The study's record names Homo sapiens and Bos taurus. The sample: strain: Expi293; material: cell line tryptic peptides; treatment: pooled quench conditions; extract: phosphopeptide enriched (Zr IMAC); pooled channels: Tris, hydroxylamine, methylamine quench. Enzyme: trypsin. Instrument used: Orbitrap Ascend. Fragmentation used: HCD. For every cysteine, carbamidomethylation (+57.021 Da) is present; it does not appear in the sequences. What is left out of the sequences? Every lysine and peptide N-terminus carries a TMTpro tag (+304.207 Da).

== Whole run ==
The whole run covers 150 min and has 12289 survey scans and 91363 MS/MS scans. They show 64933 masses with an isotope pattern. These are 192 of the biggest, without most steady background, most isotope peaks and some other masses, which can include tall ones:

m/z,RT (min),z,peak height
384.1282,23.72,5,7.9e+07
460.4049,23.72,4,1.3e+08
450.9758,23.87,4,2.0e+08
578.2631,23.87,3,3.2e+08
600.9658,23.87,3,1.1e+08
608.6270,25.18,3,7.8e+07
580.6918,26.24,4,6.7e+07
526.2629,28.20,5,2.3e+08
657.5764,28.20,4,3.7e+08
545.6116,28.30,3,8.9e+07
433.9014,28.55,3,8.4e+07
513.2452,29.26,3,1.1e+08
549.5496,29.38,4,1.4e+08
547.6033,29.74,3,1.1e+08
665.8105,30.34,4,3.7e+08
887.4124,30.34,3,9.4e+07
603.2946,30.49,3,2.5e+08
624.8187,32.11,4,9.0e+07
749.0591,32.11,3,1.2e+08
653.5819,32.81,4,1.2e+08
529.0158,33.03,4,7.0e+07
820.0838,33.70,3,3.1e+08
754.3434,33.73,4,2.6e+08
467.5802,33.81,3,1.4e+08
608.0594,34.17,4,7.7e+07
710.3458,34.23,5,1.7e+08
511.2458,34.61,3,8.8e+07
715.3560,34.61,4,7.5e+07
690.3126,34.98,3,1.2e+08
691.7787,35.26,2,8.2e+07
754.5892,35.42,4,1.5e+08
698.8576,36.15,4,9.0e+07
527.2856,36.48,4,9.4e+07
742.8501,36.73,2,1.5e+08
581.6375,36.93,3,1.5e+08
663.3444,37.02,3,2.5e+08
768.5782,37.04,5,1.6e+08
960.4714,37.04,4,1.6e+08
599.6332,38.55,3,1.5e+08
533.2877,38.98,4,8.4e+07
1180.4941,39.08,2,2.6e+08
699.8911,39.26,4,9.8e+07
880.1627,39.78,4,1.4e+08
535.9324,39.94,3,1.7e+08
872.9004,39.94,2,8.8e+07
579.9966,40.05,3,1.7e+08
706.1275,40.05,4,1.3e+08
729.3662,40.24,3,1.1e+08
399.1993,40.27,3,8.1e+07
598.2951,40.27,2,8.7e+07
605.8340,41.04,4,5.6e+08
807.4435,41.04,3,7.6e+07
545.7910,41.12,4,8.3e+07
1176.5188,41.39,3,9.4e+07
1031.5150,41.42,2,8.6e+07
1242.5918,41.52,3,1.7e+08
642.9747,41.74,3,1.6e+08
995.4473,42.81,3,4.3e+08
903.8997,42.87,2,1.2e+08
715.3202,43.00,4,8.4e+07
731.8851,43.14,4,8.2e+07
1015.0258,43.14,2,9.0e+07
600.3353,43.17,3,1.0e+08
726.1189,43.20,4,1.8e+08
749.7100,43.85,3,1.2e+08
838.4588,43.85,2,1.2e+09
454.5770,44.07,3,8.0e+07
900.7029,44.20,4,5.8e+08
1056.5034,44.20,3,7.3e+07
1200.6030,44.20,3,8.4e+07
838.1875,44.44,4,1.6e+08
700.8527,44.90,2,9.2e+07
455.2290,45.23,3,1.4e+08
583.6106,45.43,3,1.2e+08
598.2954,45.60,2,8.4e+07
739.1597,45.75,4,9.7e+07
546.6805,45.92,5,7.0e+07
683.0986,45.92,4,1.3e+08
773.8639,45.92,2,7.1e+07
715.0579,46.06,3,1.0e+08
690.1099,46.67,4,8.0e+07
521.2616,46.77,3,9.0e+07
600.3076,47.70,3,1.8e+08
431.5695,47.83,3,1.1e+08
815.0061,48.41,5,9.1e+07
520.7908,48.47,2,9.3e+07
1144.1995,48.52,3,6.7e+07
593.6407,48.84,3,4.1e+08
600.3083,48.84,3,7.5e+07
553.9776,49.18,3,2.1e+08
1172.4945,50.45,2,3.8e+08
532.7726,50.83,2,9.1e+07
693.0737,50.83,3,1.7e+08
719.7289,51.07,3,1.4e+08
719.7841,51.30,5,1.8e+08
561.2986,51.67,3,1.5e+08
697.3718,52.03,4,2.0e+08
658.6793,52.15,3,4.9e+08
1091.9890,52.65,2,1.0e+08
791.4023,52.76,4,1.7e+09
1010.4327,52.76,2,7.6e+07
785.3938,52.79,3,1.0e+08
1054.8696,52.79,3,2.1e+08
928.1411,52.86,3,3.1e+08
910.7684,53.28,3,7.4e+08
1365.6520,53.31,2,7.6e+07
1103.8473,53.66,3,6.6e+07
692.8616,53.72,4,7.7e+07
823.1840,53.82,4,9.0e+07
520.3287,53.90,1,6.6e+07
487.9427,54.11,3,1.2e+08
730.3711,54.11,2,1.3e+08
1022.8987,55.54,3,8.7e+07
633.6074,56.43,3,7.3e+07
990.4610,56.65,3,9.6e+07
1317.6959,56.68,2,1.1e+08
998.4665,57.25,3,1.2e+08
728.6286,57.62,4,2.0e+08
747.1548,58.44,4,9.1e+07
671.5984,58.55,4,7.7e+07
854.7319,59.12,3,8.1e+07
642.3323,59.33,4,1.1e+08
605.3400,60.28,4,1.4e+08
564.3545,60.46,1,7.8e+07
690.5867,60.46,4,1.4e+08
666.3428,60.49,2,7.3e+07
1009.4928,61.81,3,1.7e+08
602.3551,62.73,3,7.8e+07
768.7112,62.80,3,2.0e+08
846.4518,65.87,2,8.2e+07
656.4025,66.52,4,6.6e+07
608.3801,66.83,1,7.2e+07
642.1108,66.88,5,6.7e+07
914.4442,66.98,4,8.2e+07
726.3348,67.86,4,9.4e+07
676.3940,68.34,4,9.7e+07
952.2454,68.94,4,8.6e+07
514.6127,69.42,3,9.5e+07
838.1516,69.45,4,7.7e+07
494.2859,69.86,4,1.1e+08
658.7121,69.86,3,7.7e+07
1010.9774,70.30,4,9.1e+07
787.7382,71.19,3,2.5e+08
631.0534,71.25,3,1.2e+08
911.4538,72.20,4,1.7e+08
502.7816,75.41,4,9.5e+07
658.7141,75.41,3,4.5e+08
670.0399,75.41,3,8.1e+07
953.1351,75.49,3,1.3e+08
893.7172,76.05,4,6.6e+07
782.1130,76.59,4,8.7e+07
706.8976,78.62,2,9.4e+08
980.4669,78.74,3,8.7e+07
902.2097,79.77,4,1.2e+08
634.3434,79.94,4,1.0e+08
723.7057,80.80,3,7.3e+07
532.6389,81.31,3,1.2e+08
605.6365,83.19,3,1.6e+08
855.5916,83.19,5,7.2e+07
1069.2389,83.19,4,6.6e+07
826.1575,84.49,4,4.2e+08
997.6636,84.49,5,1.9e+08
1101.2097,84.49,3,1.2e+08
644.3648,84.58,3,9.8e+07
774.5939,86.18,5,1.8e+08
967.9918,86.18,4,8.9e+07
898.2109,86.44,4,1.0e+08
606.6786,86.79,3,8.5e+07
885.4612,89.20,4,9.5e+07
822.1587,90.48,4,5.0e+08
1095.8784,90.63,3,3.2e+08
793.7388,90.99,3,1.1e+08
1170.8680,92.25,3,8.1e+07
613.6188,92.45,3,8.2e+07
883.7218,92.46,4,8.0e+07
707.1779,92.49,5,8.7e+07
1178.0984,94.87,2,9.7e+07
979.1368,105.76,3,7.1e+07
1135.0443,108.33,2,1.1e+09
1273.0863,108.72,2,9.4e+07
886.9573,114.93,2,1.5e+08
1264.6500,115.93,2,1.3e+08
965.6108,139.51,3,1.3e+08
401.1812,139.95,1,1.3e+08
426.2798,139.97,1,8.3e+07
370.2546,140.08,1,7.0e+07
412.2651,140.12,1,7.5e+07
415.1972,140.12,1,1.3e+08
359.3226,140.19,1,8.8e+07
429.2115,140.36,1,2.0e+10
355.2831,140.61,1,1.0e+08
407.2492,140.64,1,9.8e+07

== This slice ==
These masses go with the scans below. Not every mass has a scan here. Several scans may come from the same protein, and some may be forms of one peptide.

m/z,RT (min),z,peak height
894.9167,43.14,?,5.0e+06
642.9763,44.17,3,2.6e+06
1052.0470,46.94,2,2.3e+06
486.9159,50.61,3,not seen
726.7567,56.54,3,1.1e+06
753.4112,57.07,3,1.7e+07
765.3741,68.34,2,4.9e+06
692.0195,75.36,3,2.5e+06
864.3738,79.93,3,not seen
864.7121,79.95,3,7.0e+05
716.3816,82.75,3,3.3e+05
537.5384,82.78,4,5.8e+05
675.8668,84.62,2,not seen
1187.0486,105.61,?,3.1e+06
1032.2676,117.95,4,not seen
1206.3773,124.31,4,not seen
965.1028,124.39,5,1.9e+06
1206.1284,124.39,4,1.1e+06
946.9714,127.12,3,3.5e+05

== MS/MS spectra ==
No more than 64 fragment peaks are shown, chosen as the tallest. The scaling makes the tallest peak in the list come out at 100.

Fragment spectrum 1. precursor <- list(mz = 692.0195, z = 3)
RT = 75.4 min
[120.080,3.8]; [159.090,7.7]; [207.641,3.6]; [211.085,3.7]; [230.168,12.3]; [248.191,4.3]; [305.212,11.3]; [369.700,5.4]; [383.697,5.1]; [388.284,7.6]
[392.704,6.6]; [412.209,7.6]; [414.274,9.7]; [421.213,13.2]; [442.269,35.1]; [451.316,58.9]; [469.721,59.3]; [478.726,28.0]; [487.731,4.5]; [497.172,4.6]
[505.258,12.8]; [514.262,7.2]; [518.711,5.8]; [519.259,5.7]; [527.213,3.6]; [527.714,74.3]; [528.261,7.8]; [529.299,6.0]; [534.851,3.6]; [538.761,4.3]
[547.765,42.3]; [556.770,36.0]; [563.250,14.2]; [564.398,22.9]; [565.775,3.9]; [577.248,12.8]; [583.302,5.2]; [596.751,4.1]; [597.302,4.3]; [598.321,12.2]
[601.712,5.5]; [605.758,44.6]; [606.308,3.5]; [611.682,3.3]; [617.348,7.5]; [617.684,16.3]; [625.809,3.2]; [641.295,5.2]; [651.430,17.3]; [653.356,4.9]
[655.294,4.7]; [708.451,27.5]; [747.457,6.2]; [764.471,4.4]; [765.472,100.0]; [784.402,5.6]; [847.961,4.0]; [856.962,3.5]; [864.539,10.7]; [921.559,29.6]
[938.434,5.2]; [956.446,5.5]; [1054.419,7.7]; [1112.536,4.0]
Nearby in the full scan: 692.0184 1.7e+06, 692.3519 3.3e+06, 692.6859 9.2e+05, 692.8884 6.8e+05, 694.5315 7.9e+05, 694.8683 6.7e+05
Matched peaks: 451.316 y1, 564.398 y2, 651.430 y3, 708.451 y4, 765.472 y5, 864.539 y6, 921.559 y7, 442.269 b1, 529.299 b2, 1054.419 b6, 527.714 b6(2+), 577.248 b7(2+), 605.758 b8(2+), 655.294 b9(2+), 747.457 y5-H2O, 598.321 b3-H3PO4, 784.402 b4-H3PO4, 392.704 b4-H3PO4(2+), 421.213 b5-H3PO4(2+), 956.446 b6-H3PO4, 478.726 b6-H3PO4(2+), 518.711 b6-H2O(2+), 528.261 b7-H3PO4(2+), 1112.536 b8-H3PO4, 556.770 b8-H3PO4(2+), 596.751 b8-H2O(2+), 606.308 b9-H3PO4(2+), 414.274 a1, 159.090 imm. W, 305.212 whole tag
Peptide call: HSS(ph)WGDVGVGGSLK
Confidence: 95%
From: Starch-binding domain-containing protein 1 (STBD1, O95210)

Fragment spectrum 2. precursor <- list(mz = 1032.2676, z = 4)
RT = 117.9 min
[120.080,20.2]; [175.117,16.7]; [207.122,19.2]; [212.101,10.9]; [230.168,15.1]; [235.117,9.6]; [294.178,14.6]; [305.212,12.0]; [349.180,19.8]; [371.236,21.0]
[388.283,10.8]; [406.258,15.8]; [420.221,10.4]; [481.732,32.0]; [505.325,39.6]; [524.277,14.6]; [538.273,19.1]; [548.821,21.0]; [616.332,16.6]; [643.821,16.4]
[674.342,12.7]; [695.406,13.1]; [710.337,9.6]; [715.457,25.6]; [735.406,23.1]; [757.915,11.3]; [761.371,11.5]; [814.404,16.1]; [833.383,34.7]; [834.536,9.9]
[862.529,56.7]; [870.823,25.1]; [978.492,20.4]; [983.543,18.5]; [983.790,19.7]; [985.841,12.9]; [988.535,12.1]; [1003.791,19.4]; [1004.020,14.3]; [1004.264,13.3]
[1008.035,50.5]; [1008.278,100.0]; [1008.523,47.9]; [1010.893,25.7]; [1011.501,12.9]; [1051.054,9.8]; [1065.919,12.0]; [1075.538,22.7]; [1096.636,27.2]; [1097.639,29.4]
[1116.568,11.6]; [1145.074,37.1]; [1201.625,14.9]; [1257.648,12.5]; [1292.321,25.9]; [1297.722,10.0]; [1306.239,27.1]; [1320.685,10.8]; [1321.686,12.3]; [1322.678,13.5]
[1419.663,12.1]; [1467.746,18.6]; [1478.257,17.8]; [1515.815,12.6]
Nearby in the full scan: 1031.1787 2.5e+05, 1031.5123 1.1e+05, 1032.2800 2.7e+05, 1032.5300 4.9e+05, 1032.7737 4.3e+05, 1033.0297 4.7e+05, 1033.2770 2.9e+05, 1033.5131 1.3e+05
Matched peaks: 175.117 y1, 371.236 y3, 833.383 y7, 406.258 b1, 505.325 b2, 715.457 b4, 862.529 b5, 1096.636 b7, 548.821 b7(2+), 695.406 b10(2+), 870.823 b19(3+), 735.406 y7-H3PO4, 834.536 a5, 294.178 int. PPV, 420.221 int. PPPQ, 120.080 imm. F, 305.212 whole tag, 1097.639 b7 isotope
Peptide call: TVPLFPHPPVPSLSTSESKPPPQPS(ph)PPTS(ph)PVR
Confidence: 60%
Alternatives: TVPLFPHPPVPS(ph)LSTSESKPPPQPSPPTS(ph)PVR - 5%; TVPLFPHPPVPSLS(ph)TSESKPPPQPSPPTS(ph)PVR - 5%; something unlisted - 30%
From: Pleckstrin homology domain-containing family A member 7 (PLEKHA7, Q6IQ23), if the peptide is right

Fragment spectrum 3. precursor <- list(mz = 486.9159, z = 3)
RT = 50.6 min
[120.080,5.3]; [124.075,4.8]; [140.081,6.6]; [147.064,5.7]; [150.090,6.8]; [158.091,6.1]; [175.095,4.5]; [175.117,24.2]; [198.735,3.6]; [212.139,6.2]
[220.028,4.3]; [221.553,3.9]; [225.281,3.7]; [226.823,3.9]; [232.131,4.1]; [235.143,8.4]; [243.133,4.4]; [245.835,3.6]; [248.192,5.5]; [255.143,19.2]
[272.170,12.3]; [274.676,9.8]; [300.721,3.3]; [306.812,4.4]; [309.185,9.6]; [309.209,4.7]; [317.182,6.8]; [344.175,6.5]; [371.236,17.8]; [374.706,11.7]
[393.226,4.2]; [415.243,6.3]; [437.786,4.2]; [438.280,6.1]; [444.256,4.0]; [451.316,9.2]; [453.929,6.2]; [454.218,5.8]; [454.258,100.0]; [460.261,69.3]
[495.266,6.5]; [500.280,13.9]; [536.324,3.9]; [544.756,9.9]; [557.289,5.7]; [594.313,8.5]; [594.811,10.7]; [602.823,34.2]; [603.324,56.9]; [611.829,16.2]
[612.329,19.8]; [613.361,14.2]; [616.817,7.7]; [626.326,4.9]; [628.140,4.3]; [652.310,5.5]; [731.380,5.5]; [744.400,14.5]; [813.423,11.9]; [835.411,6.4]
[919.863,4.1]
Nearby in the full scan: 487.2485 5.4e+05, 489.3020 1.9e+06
Matched peaks: 175.117 y1, 272.170 y2, 371.236 y3, 500.280 y4, 613.361 y5, 744.400 y6, 274.676 b2(2+), 544.756 b6(2+), 158.091 y1-NH3, 255.143 y2-NH3, 813.423 y7-H3PO4, 309.185 b3-H3PO4(2+), 374.706 b4-H3PO4(2+), 454.258 p-H3PO4(3+)
Peptide call: SRS(ph)MLEVPR
Confidence: 95%
From: Pleckstrin homology domain-containing family A member 7 (PLEKHA7, Q6IQ23)

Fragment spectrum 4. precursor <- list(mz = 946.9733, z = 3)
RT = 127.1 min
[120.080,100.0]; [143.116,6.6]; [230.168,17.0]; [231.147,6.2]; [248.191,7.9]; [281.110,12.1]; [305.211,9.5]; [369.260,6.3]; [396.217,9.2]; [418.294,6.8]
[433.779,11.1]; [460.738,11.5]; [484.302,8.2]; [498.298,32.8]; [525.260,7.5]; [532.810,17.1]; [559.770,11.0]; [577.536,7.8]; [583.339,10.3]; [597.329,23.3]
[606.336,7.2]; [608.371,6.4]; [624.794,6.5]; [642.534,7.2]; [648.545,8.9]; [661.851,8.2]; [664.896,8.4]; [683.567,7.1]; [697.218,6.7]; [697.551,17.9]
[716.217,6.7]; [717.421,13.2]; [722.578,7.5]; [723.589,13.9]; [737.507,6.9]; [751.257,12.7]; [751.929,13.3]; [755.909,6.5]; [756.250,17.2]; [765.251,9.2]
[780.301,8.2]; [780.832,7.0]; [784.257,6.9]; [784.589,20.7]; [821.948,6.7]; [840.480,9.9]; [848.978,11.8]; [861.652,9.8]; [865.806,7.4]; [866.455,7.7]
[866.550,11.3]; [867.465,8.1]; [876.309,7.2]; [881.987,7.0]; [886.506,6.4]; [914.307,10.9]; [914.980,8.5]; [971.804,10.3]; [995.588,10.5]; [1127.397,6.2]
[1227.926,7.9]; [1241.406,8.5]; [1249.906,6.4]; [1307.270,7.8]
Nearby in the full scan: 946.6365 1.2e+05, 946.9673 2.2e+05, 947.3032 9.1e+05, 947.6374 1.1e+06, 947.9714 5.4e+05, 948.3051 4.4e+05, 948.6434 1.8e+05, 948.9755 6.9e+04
Matched peaks: -
Peptide call: no confident match

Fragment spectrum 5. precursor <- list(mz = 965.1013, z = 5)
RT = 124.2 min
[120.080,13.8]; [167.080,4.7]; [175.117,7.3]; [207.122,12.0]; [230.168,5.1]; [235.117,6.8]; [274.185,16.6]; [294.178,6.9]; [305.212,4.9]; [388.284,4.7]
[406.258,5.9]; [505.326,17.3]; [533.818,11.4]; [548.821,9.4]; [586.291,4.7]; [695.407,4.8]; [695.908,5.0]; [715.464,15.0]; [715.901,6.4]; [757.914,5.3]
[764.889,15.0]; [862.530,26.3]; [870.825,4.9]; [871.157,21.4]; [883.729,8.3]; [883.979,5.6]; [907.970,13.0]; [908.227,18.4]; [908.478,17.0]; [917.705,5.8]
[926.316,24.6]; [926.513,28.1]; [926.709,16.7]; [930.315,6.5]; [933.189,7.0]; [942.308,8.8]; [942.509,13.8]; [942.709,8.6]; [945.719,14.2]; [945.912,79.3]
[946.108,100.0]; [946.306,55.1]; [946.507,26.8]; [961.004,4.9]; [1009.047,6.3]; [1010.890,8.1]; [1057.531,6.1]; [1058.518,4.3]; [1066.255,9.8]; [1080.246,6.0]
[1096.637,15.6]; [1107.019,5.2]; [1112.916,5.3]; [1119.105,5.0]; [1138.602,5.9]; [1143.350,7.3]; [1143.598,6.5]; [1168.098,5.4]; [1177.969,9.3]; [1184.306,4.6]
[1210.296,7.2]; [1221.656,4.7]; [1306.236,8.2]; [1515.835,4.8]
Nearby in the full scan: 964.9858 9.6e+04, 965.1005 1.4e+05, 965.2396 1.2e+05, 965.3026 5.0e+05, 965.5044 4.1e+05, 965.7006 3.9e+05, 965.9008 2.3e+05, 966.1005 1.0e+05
Matched peaks: 175.117 y1, 274.185 y2, 533.818 y9(2+), 764.889 y13(2+), 406.258 b1, 505.326 b2, 715.464 b4, 862.530 b5, 1096.637 b7, 548.821 b7(2+), 695.407 b10(2+), 870.825 b19(3+), 715.901 y13-H3PO4(2+), 1057.531 y19-H3PO4(2+), 294.178 int. PPV, 120.080 imm. F, 305.212 whole tag, 695.908 b10(2+) isotope
Peptide call: TVPLFPHPPVPSLSTSESKPPPQPS(ph)PPTS(ph)PVRTPLEVR
Confidence: 70%
Alternatives: TVPLFPHPPVPSLSTSESKPPPQPS(ph)PPT(ph)SPVRTPLEVR - 5%; something unlisted - 25%
From: Pleckstrin homology domain-containing family A member 7 (PLEKHA7, Q6IQ23), if the peptide is right

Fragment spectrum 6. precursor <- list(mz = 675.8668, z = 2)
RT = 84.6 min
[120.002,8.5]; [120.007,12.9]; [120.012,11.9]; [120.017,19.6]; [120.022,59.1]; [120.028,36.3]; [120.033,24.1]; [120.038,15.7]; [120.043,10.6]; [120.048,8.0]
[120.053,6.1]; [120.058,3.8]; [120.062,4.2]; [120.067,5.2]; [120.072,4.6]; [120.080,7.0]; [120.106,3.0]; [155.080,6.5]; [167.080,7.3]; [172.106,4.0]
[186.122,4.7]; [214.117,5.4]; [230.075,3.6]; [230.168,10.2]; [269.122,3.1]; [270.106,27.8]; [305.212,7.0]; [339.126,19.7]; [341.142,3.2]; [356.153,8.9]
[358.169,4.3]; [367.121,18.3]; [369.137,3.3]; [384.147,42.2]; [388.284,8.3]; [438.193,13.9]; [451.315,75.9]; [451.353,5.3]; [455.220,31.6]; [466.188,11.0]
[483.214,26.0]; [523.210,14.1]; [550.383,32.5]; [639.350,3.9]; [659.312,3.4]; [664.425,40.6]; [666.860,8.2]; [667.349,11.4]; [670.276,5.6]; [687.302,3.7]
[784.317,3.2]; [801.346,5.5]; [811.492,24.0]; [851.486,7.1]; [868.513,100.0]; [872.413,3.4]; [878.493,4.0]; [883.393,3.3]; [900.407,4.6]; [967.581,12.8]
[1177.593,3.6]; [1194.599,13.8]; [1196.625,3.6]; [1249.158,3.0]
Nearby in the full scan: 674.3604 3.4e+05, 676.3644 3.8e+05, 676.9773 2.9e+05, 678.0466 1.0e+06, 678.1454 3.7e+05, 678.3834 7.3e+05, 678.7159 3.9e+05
Matched peaks: -
Peptide call: none found

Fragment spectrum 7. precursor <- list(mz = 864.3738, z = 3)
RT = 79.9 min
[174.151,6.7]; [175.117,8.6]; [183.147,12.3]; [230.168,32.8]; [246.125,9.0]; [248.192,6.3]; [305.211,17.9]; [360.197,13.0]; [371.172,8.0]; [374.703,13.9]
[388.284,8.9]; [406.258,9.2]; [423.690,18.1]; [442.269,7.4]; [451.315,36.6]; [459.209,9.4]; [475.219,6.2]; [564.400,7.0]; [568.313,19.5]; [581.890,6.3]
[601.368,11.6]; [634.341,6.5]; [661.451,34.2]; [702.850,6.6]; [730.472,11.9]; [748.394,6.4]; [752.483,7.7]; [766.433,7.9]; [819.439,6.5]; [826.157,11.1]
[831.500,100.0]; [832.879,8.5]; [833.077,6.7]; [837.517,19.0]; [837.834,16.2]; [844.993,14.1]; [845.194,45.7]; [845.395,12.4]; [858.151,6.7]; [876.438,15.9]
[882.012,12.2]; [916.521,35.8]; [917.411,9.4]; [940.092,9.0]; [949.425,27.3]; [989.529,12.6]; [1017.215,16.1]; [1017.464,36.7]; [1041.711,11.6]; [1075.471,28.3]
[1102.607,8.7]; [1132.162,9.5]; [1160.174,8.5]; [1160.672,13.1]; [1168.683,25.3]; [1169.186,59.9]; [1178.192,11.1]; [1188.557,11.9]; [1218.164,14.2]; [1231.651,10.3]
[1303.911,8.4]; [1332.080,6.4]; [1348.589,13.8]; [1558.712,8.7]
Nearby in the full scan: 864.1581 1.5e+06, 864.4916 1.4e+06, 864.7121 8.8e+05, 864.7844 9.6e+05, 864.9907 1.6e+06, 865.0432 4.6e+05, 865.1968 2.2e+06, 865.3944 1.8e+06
Matched peaks: 175.117 y1, 360.197 y3, 475.219 y4, 949.425 y8, 442.269 b1, 1075.471 y10-H3PO4, 1188.557 y11-H3PO4, 1348.589 y12-H3PO4, 1558.712 y14-H3PO4, 568.313 b3-H3PO4, 423.690 b5-H2O(2+), 917.411 b6-H2O, 459.209 b6-H2O(2+), 305.211 whole tag
Peptide call: HGS(ph)PTAPICLGS(ph)PEFTDQGR
Confidence: 90%
From: Pleckstrin homology domain-containing family A member 7 (PLEKHA7, Q6IQ23)

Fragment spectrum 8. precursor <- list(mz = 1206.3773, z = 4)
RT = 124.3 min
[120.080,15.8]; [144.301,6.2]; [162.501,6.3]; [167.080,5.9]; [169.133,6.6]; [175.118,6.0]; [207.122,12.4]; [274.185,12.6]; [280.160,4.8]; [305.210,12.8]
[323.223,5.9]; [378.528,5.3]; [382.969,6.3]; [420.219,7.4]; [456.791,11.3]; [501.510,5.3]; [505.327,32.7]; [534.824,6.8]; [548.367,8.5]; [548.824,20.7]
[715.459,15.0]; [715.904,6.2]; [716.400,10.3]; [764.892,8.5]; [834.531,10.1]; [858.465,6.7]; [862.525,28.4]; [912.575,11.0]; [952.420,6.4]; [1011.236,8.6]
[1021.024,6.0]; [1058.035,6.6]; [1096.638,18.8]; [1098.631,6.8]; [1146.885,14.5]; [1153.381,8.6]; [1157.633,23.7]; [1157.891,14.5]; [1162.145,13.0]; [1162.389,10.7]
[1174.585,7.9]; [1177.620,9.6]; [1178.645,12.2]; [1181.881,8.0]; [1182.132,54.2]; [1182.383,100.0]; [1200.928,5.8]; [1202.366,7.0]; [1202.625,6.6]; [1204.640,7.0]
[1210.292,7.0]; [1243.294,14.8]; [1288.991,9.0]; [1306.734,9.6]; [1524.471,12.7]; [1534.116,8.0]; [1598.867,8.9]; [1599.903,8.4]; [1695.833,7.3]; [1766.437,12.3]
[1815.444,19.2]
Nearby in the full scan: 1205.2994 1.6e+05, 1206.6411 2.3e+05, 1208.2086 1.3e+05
Matched peaks: 175.118 y1, 274.185 y2, 764.892 y13(2+), 505.327 b2, 715.459 b4, 862.525 b5, 1096.638 b7, 548.824 b7(2+), 715.904 y13-H3PO4(2+), 834.531 a5, 420.219 int. PPPQ, 120.080 imm. F, 305.210 whole tag, 716.400 y13-H3PO4(2+) isotope
Peptide call: TVPLFPHPPVPSLSTSESKPPPQPS(ph)PPTS(ph)PVRTPLEVR picked at isotope +1
Confidence: 10%
Alternatives: TVPLFPHPPVPSLSTSESKPPPQPS(ph)PPTSPVRT(ph)PLEVR picked at isotope +1 - 5%; TVPLFPHPPVPS(ph)LSTSESKPPPQPSPPTS(ph)PVRTPLEVR picked at isotope +1 - 5%; something unlisted - 80%
From: Pleckstrin homology domain-containing family A member 7 (PLEKHA7, Q6IQ23), if the peptide is right

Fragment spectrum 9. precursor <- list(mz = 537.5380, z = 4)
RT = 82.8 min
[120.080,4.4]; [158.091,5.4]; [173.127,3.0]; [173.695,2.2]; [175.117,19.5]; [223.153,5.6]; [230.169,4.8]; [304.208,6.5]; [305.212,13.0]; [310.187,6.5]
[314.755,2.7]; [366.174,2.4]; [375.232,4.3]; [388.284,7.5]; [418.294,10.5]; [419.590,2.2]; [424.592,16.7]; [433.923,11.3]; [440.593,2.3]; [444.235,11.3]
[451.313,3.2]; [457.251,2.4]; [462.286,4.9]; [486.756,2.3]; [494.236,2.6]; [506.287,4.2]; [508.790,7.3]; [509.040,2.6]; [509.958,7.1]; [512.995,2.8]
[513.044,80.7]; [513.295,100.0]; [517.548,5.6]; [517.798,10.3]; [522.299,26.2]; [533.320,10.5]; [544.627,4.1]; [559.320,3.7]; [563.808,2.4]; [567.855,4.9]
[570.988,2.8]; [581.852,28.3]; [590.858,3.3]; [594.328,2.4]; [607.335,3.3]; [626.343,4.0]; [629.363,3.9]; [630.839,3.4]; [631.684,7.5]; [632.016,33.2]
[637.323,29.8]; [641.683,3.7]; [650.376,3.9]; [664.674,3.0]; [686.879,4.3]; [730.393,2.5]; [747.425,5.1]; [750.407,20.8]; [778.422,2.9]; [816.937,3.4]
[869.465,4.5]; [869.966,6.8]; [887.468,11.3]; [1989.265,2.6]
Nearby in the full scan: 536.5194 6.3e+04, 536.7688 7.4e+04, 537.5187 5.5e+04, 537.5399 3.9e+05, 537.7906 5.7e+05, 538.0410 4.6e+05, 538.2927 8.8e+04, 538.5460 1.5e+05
Matched peaks: 175.117 y1, 375.232 y3, 522.299 y4, 637.323 y5, 750.407 y6, 887.468 y7, 444.235 y7(2+), 440.593 y8(3+), 418.294 b1, 533.320 b2, 630.839 b5(2+), 158.091 y1-NH3, 730.393 b4-H3PO4, 581.852 b5-H3PO4(2+), 650.376 b6-H3PO4(2+), 513.044 p-H3PO4(4+), 366.174 int. HID, 120.080 imm. F, 305.212 whole tag, 513.295 p-H3PO4(4+) isotope
Peptide call: LDS(ph)QKHIDFSLR
Confidence: 99%
From: Small ribosomal subunit protein uS4 (RPS9, P46781)

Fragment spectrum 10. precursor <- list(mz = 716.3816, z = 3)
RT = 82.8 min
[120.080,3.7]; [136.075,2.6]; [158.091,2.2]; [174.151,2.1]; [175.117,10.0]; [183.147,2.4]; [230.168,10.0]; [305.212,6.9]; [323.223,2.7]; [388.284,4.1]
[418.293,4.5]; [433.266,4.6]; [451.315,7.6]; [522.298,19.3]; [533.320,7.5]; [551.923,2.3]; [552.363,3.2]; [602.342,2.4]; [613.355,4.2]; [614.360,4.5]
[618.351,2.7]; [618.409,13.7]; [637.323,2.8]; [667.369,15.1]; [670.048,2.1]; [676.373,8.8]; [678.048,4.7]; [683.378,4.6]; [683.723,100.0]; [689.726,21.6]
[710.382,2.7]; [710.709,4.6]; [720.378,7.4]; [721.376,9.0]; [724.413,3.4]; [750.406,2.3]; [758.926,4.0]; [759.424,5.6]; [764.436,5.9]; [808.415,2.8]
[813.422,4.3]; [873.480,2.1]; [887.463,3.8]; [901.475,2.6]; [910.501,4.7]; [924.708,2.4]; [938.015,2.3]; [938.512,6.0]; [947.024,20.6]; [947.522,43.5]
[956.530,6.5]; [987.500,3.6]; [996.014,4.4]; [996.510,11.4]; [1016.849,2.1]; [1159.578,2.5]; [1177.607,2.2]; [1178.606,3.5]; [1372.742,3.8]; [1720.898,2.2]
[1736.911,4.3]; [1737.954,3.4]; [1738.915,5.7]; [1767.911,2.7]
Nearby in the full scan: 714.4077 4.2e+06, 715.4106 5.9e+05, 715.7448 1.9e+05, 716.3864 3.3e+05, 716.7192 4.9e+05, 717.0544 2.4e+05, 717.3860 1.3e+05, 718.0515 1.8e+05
Same neutral mass as scan 9, in a different charge state and at about the same time. Recurring here: scan 9's b1, b2, y1, y4, y5, y6 and y7.
Matched peaks: 175.117 y1, 522.298 y4, 637.323 y5, 750.406 y6, 887.463 y7, 724.413 y9(2+), 418.293 b1, 533.320 b2, 813.422 b8(2+), 158.091 y1-NH3, 758.926 y10-H3PO4(2+), 602.342 b3-H3PO4, 764.436 b8-H3PO4(2+), 938.015 b11-H3PO4(2+), 683.723 p-H3PO4(3+), 710.382 p-H2O(3+), 710.709 p-NH3(3+), 120.080 imm. F, 305.212 whole tag, 759.424 y10-H3PO4(2+) isotope
Peptide call: LDS(ph)QKHIDFSLR
Confidence: 99%
From: Small ribosomal subunit protein uS4 (RPS9, P46781)

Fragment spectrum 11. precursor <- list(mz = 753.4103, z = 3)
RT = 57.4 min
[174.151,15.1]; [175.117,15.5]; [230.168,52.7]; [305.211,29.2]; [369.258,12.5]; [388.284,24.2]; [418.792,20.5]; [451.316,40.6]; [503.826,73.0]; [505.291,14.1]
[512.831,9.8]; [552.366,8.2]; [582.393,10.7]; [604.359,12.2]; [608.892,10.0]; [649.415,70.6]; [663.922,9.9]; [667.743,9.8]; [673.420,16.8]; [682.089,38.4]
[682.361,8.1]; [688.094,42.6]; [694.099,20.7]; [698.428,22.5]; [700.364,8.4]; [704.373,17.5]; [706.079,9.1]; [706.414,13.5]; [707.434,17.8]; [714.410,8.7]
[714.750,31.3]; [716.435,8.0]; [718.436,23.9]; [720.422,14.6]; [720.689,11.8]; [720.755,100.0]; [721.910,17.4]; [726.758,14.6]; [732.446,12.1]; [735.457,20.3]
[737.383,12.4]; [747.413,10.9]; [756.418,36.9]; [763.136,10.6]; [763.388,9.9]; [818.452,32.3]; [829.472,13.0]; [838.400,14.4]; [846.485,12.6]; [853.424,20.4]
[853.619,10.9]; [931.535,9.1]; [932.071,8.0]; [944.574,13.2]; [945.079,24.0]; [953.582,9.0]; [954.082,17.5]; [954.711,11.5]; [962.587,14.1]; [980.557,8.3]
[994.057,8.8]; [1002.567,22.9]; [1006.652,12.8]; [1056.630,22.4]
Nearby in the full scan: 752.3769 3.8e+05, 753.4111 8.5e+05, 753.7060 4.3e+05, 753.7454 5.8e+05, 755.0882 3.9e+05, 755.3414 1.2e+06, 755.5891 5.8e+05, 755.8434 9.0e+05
Matched peaks: 451.316 y1, 552.366 y2, 649.415 y3, 369.258 b1(2+), 418.792 b2(2+), 721.910 b7(2+), 718.436 y4-H3PO4, 846.485 y5-H3PO4, 1056.630 y7-H3PO4, 1006.652 b4-H3PO4, 503.826 b4-H3PO4(2+), 608.892 b6-H3PO4(2+), 756.418 b8-H3PO4(2+), 720.755 p-H3PO4(3+), 747.413 p-H2O(3+), 305.211 whole tag
Peptide call: KVTS(ph)PLQS(ph)PTK
Confidence: 95%
From: Pleckstrin homology domain-containing family A member 7 (PLEKHA7, Q6IQ23)

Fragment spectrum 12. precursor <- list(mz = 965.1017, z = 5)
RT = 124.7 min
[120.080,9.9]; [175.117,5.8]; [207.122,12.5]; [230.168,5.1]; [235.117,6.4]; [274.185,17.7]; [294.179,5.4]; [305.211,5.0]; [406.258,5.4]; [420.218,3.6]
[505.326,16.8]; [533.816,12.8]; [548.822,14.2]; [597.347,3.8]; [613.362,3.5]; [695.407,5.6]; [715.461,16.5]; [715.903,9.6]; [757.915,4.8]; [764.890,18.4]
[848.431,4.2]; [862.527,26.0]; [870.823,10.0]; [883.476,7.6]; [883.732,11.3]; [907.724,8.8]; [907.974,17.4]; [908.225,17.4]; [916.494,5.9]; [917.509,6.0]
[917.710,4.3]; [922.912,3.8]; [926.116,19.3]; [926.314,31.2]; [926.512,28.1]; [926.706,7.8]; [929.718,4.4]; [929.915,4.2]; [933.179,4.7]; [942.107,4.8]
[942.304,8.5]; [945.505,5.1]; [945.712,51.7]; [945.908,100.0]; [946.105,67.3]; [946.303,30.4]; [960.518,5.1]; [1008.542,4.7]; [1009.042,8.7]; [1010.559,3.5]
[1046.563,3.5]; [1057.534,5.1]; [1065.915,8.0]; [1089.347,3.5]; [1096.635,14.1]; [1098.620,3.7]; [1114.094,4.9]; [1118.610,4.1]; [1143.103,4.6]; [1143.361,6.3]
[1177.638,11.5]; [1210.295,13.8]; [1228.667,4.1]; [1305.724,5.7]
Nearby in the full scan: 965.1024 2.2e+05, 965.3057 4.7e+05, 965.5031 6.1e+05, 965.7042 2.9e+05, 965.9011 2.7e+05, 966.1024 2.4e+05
Matched peaks: 175.117 y1, 274.185 y2, 613.362 y5, 533.816 y9(2+), 764.890 y13(2+), 406.258 b1, 505.326 b2, 715.461 b4, 862.527 b5, 1096.635 b7, 548.822 b7(2+), 597.347 b8(2+), 695.407 b10(2+), 1305.724 b19(2+), 870.823 b19(3+), 1010.559 b23(3+), 715.903 y13-H3PO4(2+), 1057.534 y19-H3PO4(2+), 945.505 p-H3PO4(5+), 294.179 int. PPV, 420.218 int. PPPQ, 120.080 imm. F, 305.211 whole tag
Peptide call: TVPLFPHPPVPSLSTSESKPPPQPS(ph)PPTS(ph)PVRTPLEVR
Confidence: 80%
Alternatives: TVPLFPHPPVPSLSTSESKPPPQPS(ph)PPT(ph)SPVRTPLEVR - 5%; something unlisted - 15%
From: Pleckstrin homology domain-containing family A member 7 (PLEKHA7, Q6IQ23)

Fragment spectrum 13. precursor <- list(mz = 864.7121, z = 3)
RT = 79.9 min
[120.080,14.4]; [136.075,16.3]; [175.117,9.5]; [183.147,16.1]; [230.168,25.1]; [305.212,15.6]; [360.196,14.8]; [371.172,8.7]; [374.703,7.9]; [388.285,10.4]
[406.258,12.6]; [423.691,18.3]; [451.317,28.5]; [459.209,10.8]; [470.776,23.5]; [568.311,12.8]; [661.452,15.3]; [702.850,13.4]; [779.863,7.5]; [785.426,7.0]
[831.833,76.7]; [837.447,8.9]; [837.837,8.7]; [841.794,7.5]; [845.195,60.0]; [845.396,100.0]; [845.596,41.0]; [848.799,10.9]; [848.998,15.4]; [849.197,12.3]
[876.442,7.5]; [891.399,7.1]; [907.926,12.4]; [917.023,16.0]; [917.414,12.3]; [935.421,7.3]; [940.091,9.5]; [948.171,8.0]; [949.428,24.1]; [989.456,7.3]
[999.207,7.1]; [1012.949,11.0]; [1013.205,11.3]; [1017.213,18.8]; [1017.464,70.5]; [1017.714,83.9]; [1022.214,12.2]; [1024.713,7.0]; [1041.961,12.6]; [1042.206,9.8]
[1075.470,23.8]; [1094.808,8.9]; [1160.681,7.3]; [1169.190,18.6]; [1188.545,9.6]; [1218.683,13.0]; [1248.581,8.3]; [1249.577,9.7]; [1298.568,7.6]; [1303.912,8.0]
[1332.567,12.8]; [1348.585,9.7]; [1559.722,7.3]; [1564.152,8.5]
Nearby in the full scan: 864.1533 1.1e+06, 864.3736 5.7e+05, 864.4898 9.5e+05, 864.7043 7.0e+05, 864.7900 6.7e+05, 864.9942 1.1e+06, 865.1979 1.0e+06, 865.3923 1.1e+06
Matched peaks: 175.117 y1, 360.196 y3, 949.428 y8, 935.421 b6, 1075.470 y10-H3PO4, 1188.545 y11-H3PO4, 1348.585 y12-H3PO4, 779.863 y14-H3PO4(2+), 568.311 b3-H3PO4, 423.691 b5-H2O(2+), 837.447 b6-H3PO4, 917.414 b6-H2O, 459.209 b6-H2O(2+), 120.080 imm. F, 305.212 whole tag
Peptide call: HGS(ph)PTAPICLGS(ph)PEFTDQGR picked at isotope +1
Confidence: 85%
Alternatives: something unlisted - 15%
From: Pleckstrin homology domain-containing family A member 7 (PLEKHA7, Q6IQ23)

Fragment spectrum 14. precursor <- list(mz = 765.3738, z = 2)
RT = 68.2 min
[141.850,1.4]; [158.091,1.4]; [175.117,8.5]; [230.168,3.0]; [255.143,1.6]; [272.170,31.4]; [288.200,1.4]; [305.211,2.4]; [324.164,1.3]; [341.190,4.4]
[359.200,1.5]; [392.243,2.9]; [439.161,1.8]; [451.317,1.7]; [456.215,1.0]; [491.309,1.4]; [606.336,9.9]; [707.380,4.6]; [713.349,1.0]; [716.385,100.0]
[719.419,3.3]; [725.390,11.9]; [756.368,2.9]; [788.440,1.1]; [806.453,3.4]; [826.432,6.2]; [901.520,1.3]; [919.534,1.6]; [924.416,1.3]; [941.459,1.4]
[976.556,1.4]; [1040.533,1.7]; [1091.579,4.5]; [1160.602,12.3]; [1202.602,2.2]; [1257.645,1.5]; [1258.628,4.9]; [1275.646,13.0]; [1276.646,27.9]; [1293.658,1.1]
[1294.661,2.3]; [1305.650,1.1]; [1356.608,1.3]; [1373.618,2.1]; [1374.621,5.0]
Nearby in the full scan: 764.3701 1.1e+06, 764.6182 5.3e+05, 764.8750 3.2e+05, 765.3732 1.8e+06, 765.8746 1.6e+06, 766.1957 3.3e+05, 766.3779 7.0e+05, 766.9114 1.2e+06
Matched peaks: 175.117 y1, 272.170 y2, 924.416 y8, 392.243 b1, 491.309 b2, 606.336 b3, 719.419 b4, 806.453 b5, 919.534 b6, 976.556 b7, 1091.579 b8, 158.091 y1-NH3, 255.143 y2-NH3, 341.190 y3-H3PO4, 456.215 y4-H3PO4, 713.349 y7-H3PO4, 826.432 y8-H3PO4, 941.459 y9-H3PO4, 1040.533 y10-H3PO4, 788.440 b5-H2O, 901.520 b6-H2O, 1160.602 b9-H3PO4, 1257.645 b10-H3PO4, 716.385 p-H3PO4(2+), 756.368 p-H2O(2+), 305.211 whole tag
Peptide call: SVDISLGDS(ph)PR
Confidence: 99%
From: Pleckstrin homology domain-containing family A member 7 (PLEKHA7, Q6IQ23)

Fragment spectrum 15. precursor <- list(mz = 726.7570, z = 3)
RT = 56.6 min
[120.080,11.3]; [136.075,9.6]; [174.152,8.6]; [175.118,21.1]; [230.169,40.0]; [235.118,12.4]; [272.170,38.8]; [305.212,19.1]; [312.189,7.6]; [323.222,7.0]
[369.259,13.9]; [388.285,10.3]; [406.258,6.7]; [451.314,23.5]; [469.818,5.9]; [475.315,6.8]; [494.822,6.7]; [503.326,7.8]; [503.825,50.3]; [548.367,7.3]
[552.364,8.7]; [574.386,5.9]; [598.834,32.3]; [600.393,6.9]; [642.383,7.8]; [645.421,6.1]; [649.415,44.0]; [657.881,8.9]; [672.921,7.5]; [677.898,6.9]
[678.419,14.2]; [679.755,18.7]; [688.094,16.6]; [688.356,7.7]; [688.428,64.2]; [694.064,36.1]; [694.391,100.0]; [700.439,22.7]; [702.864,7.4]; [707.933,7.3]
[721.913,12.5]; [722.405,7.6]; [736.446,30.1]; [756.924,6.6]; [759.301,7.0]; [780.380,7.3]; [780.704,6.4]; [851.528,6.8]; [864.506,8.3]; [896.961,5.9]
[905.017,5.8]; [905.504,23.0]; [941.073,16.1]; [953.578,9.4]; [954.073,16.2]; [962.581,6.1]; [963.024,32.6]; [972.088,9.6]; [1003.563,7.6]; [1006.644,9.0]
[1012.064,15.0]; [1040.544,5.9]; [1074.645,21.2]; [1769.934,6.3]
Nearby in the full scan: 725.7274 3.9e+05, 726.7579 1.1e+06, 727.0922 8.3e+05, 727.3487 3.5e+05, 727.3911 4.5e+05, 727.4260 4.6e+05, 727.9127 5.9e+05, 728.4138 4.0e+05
Relative to scan 11, the neutral mass is about 79.96 Da lighter. Shared peaks include scan 11's b1(2+), b7(2+), y1, y2 and y3.
Matched peaks: 451.314 y1, 552.364 y2, 649.415 y3, 736.446 y4, 864.506 y5, 1074.645 y7, 369.259 b1(2+), 657.881 b6(2+), 721.913 b7(2+), 1006.644 b4-H3PO4, 503.825 b4-H3PO4(2+), 672.921 b7-H3PO4(2+), 756.924 b8-NH3(2+), 305.212 whole tag
Peptide call: KVTS(ph)PLQSPTK
Confidence: 95%
From: Pleckstrin homology domain-containing family A member 7 (PLEKHA7, Q6IQ23)

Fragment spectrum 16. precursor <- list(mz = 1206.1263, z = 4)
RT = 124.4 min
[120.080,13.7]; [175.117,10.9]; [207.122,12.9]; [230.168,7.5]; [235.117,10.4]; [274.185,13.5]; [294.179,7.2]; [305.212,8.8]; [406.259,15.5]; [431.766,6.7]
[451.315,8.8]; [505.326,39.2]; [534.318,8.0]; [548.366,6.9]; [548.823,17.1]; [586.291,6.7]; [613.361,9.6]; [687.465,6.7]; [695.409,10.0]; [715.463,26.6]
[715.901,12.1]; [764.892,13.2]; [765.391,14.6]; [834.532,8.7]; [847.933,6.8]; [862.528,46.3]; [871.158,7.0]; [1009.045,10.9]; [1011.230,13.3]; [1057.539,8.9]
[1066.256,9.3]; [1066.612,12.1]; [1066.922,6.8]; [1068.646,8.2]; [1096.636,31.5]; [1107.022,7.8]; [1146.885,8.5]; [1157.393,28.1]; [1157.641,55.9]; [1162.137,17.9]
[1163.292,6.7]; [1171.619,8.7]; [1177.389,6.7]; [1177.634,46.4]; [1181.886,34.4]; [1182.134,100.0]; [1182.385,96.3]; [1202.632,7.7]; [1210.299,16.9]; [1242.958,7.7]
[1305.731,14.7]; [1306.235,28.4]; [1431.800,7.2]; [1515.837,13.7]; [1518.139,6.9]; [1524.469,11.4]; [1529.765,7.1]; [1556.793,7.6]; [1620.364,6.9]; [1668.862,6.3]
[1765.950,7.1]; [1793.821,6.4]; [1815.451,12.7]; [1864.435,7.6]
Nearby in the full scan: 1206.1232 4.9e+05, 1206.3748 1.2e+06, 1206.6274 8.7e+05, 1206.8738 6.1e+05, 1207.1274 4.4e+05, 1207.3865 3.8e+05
Matched peaks: 175.117 y1, 274.185 y2, 613.361 y5, 764.892 y13(2+), 406.259 b1, 505.326 b2, 715.463 b4, 862.528 b5, 1096.636 b7, 548.823 b7(2+), 695.409 b10(2+), 1305.731 b19(2+), 715.901 y13-H3PO4(2+), 847.933 y15-H3PO4(2+), 1057.539 y19-H3PO4(2+), 687.465 a4, 834.532 a5, 1068.646 a7, 294.179 int. PPV, 120.080 imm. F, 305.212 whole tag, 765.391 y13(2+) isotope, 1306.235 b19(2+) isotope
Peptide call: TVPLFPHPPVPSLSTSESKPPPQPS(ph)PPTS(ph)PVRTPLEVR
Confidence: 75%
Alternatives: TVPLFPHPPVPSLSTSESKPPPQPS(ph)PPTSPVRT(ph)PLEVR - 5%; TVPLFPHPPVPSLSTSESKPPPQPS(ph)PPT(ph)SPVRTPLEVR - 5%
From: Pleckstrin homology domain-containing family A member 7 (PLEKHA7, Q6IQ23)

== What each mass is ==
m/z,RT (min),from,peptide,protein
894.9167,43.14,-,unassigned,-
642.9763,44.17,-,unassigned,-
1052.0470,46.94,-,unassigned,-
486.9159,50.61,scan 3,SRS(ph)MLEVPR,PLEKHA7
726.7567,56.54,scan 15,KVTS(ph)PLQSPTK,PLEKHA7
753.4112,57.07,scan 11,KVTS(ph)PLQS(ph)PTK,PLEKHA7
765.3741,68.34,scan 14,SVDISLGDS(ph)PR,PLEKHA7
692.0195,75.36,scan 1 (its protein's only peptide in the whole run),HSS(ph)WGDVGVGGSLK,STBD1 (rests on one peptide)
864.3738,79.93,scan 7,HGS(ph)PTAPICLGS(ph)PEFTDQGR,PLEKHA7
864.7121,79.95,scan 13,HGS(ph)PTAPICLGS(ph)PEFTDQGR picked at isotope +1,PLEKHA7
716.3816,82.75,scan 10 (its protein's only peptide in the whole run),LDS(ph)QKHIDFSLR,RPS9 (rests on one peptide)
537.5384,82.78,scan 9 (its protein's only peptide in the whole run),LDS(ph)QKHIDFSLR,RPS9 (rests on one peptide)
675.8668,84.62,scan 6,unassigned,-
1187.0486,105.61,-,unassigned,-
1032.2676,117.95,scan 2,TVPLFPHPPVPSLSTSESKPPPQPS(ph)PPTS(ph)PVR (uncertain),"PLEKHA7, if the peptide is right"
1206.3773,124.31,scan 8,TVPLFPHPPVPSLSTSESKPPPQPS(ph)PPTS(ph)PVRTPLEVR picked at isotope +1 (only a guess),"PLEKHA7, if the peptide is right"
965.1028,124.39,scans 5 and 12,TVPLFPHPPVPSLSTSESKPPPQPS(ph)PPTS(ph)PVRTPLEVR (site uncertain),PLEKHA7
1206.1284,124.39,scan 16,TVPLFPHPPVPSLSTSESKPPPQPS(ph)PPTS(ph)PVRTPLEVR (site uncertain),PLEKHA7
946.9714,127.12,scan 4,unassigned,-

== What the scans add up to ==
- Scans 3, 7, 11, 12, 13, 14, 15 and 16: 5 peptides of Pleckstrin homology domain-containing family A member 7 (PLEKHA7, Q6IQ23). These scans cover residues 534-562, 604-614, 843-880 and 900-910 of its 1121 residues. Scans 2, 5 and 8 may belong here too.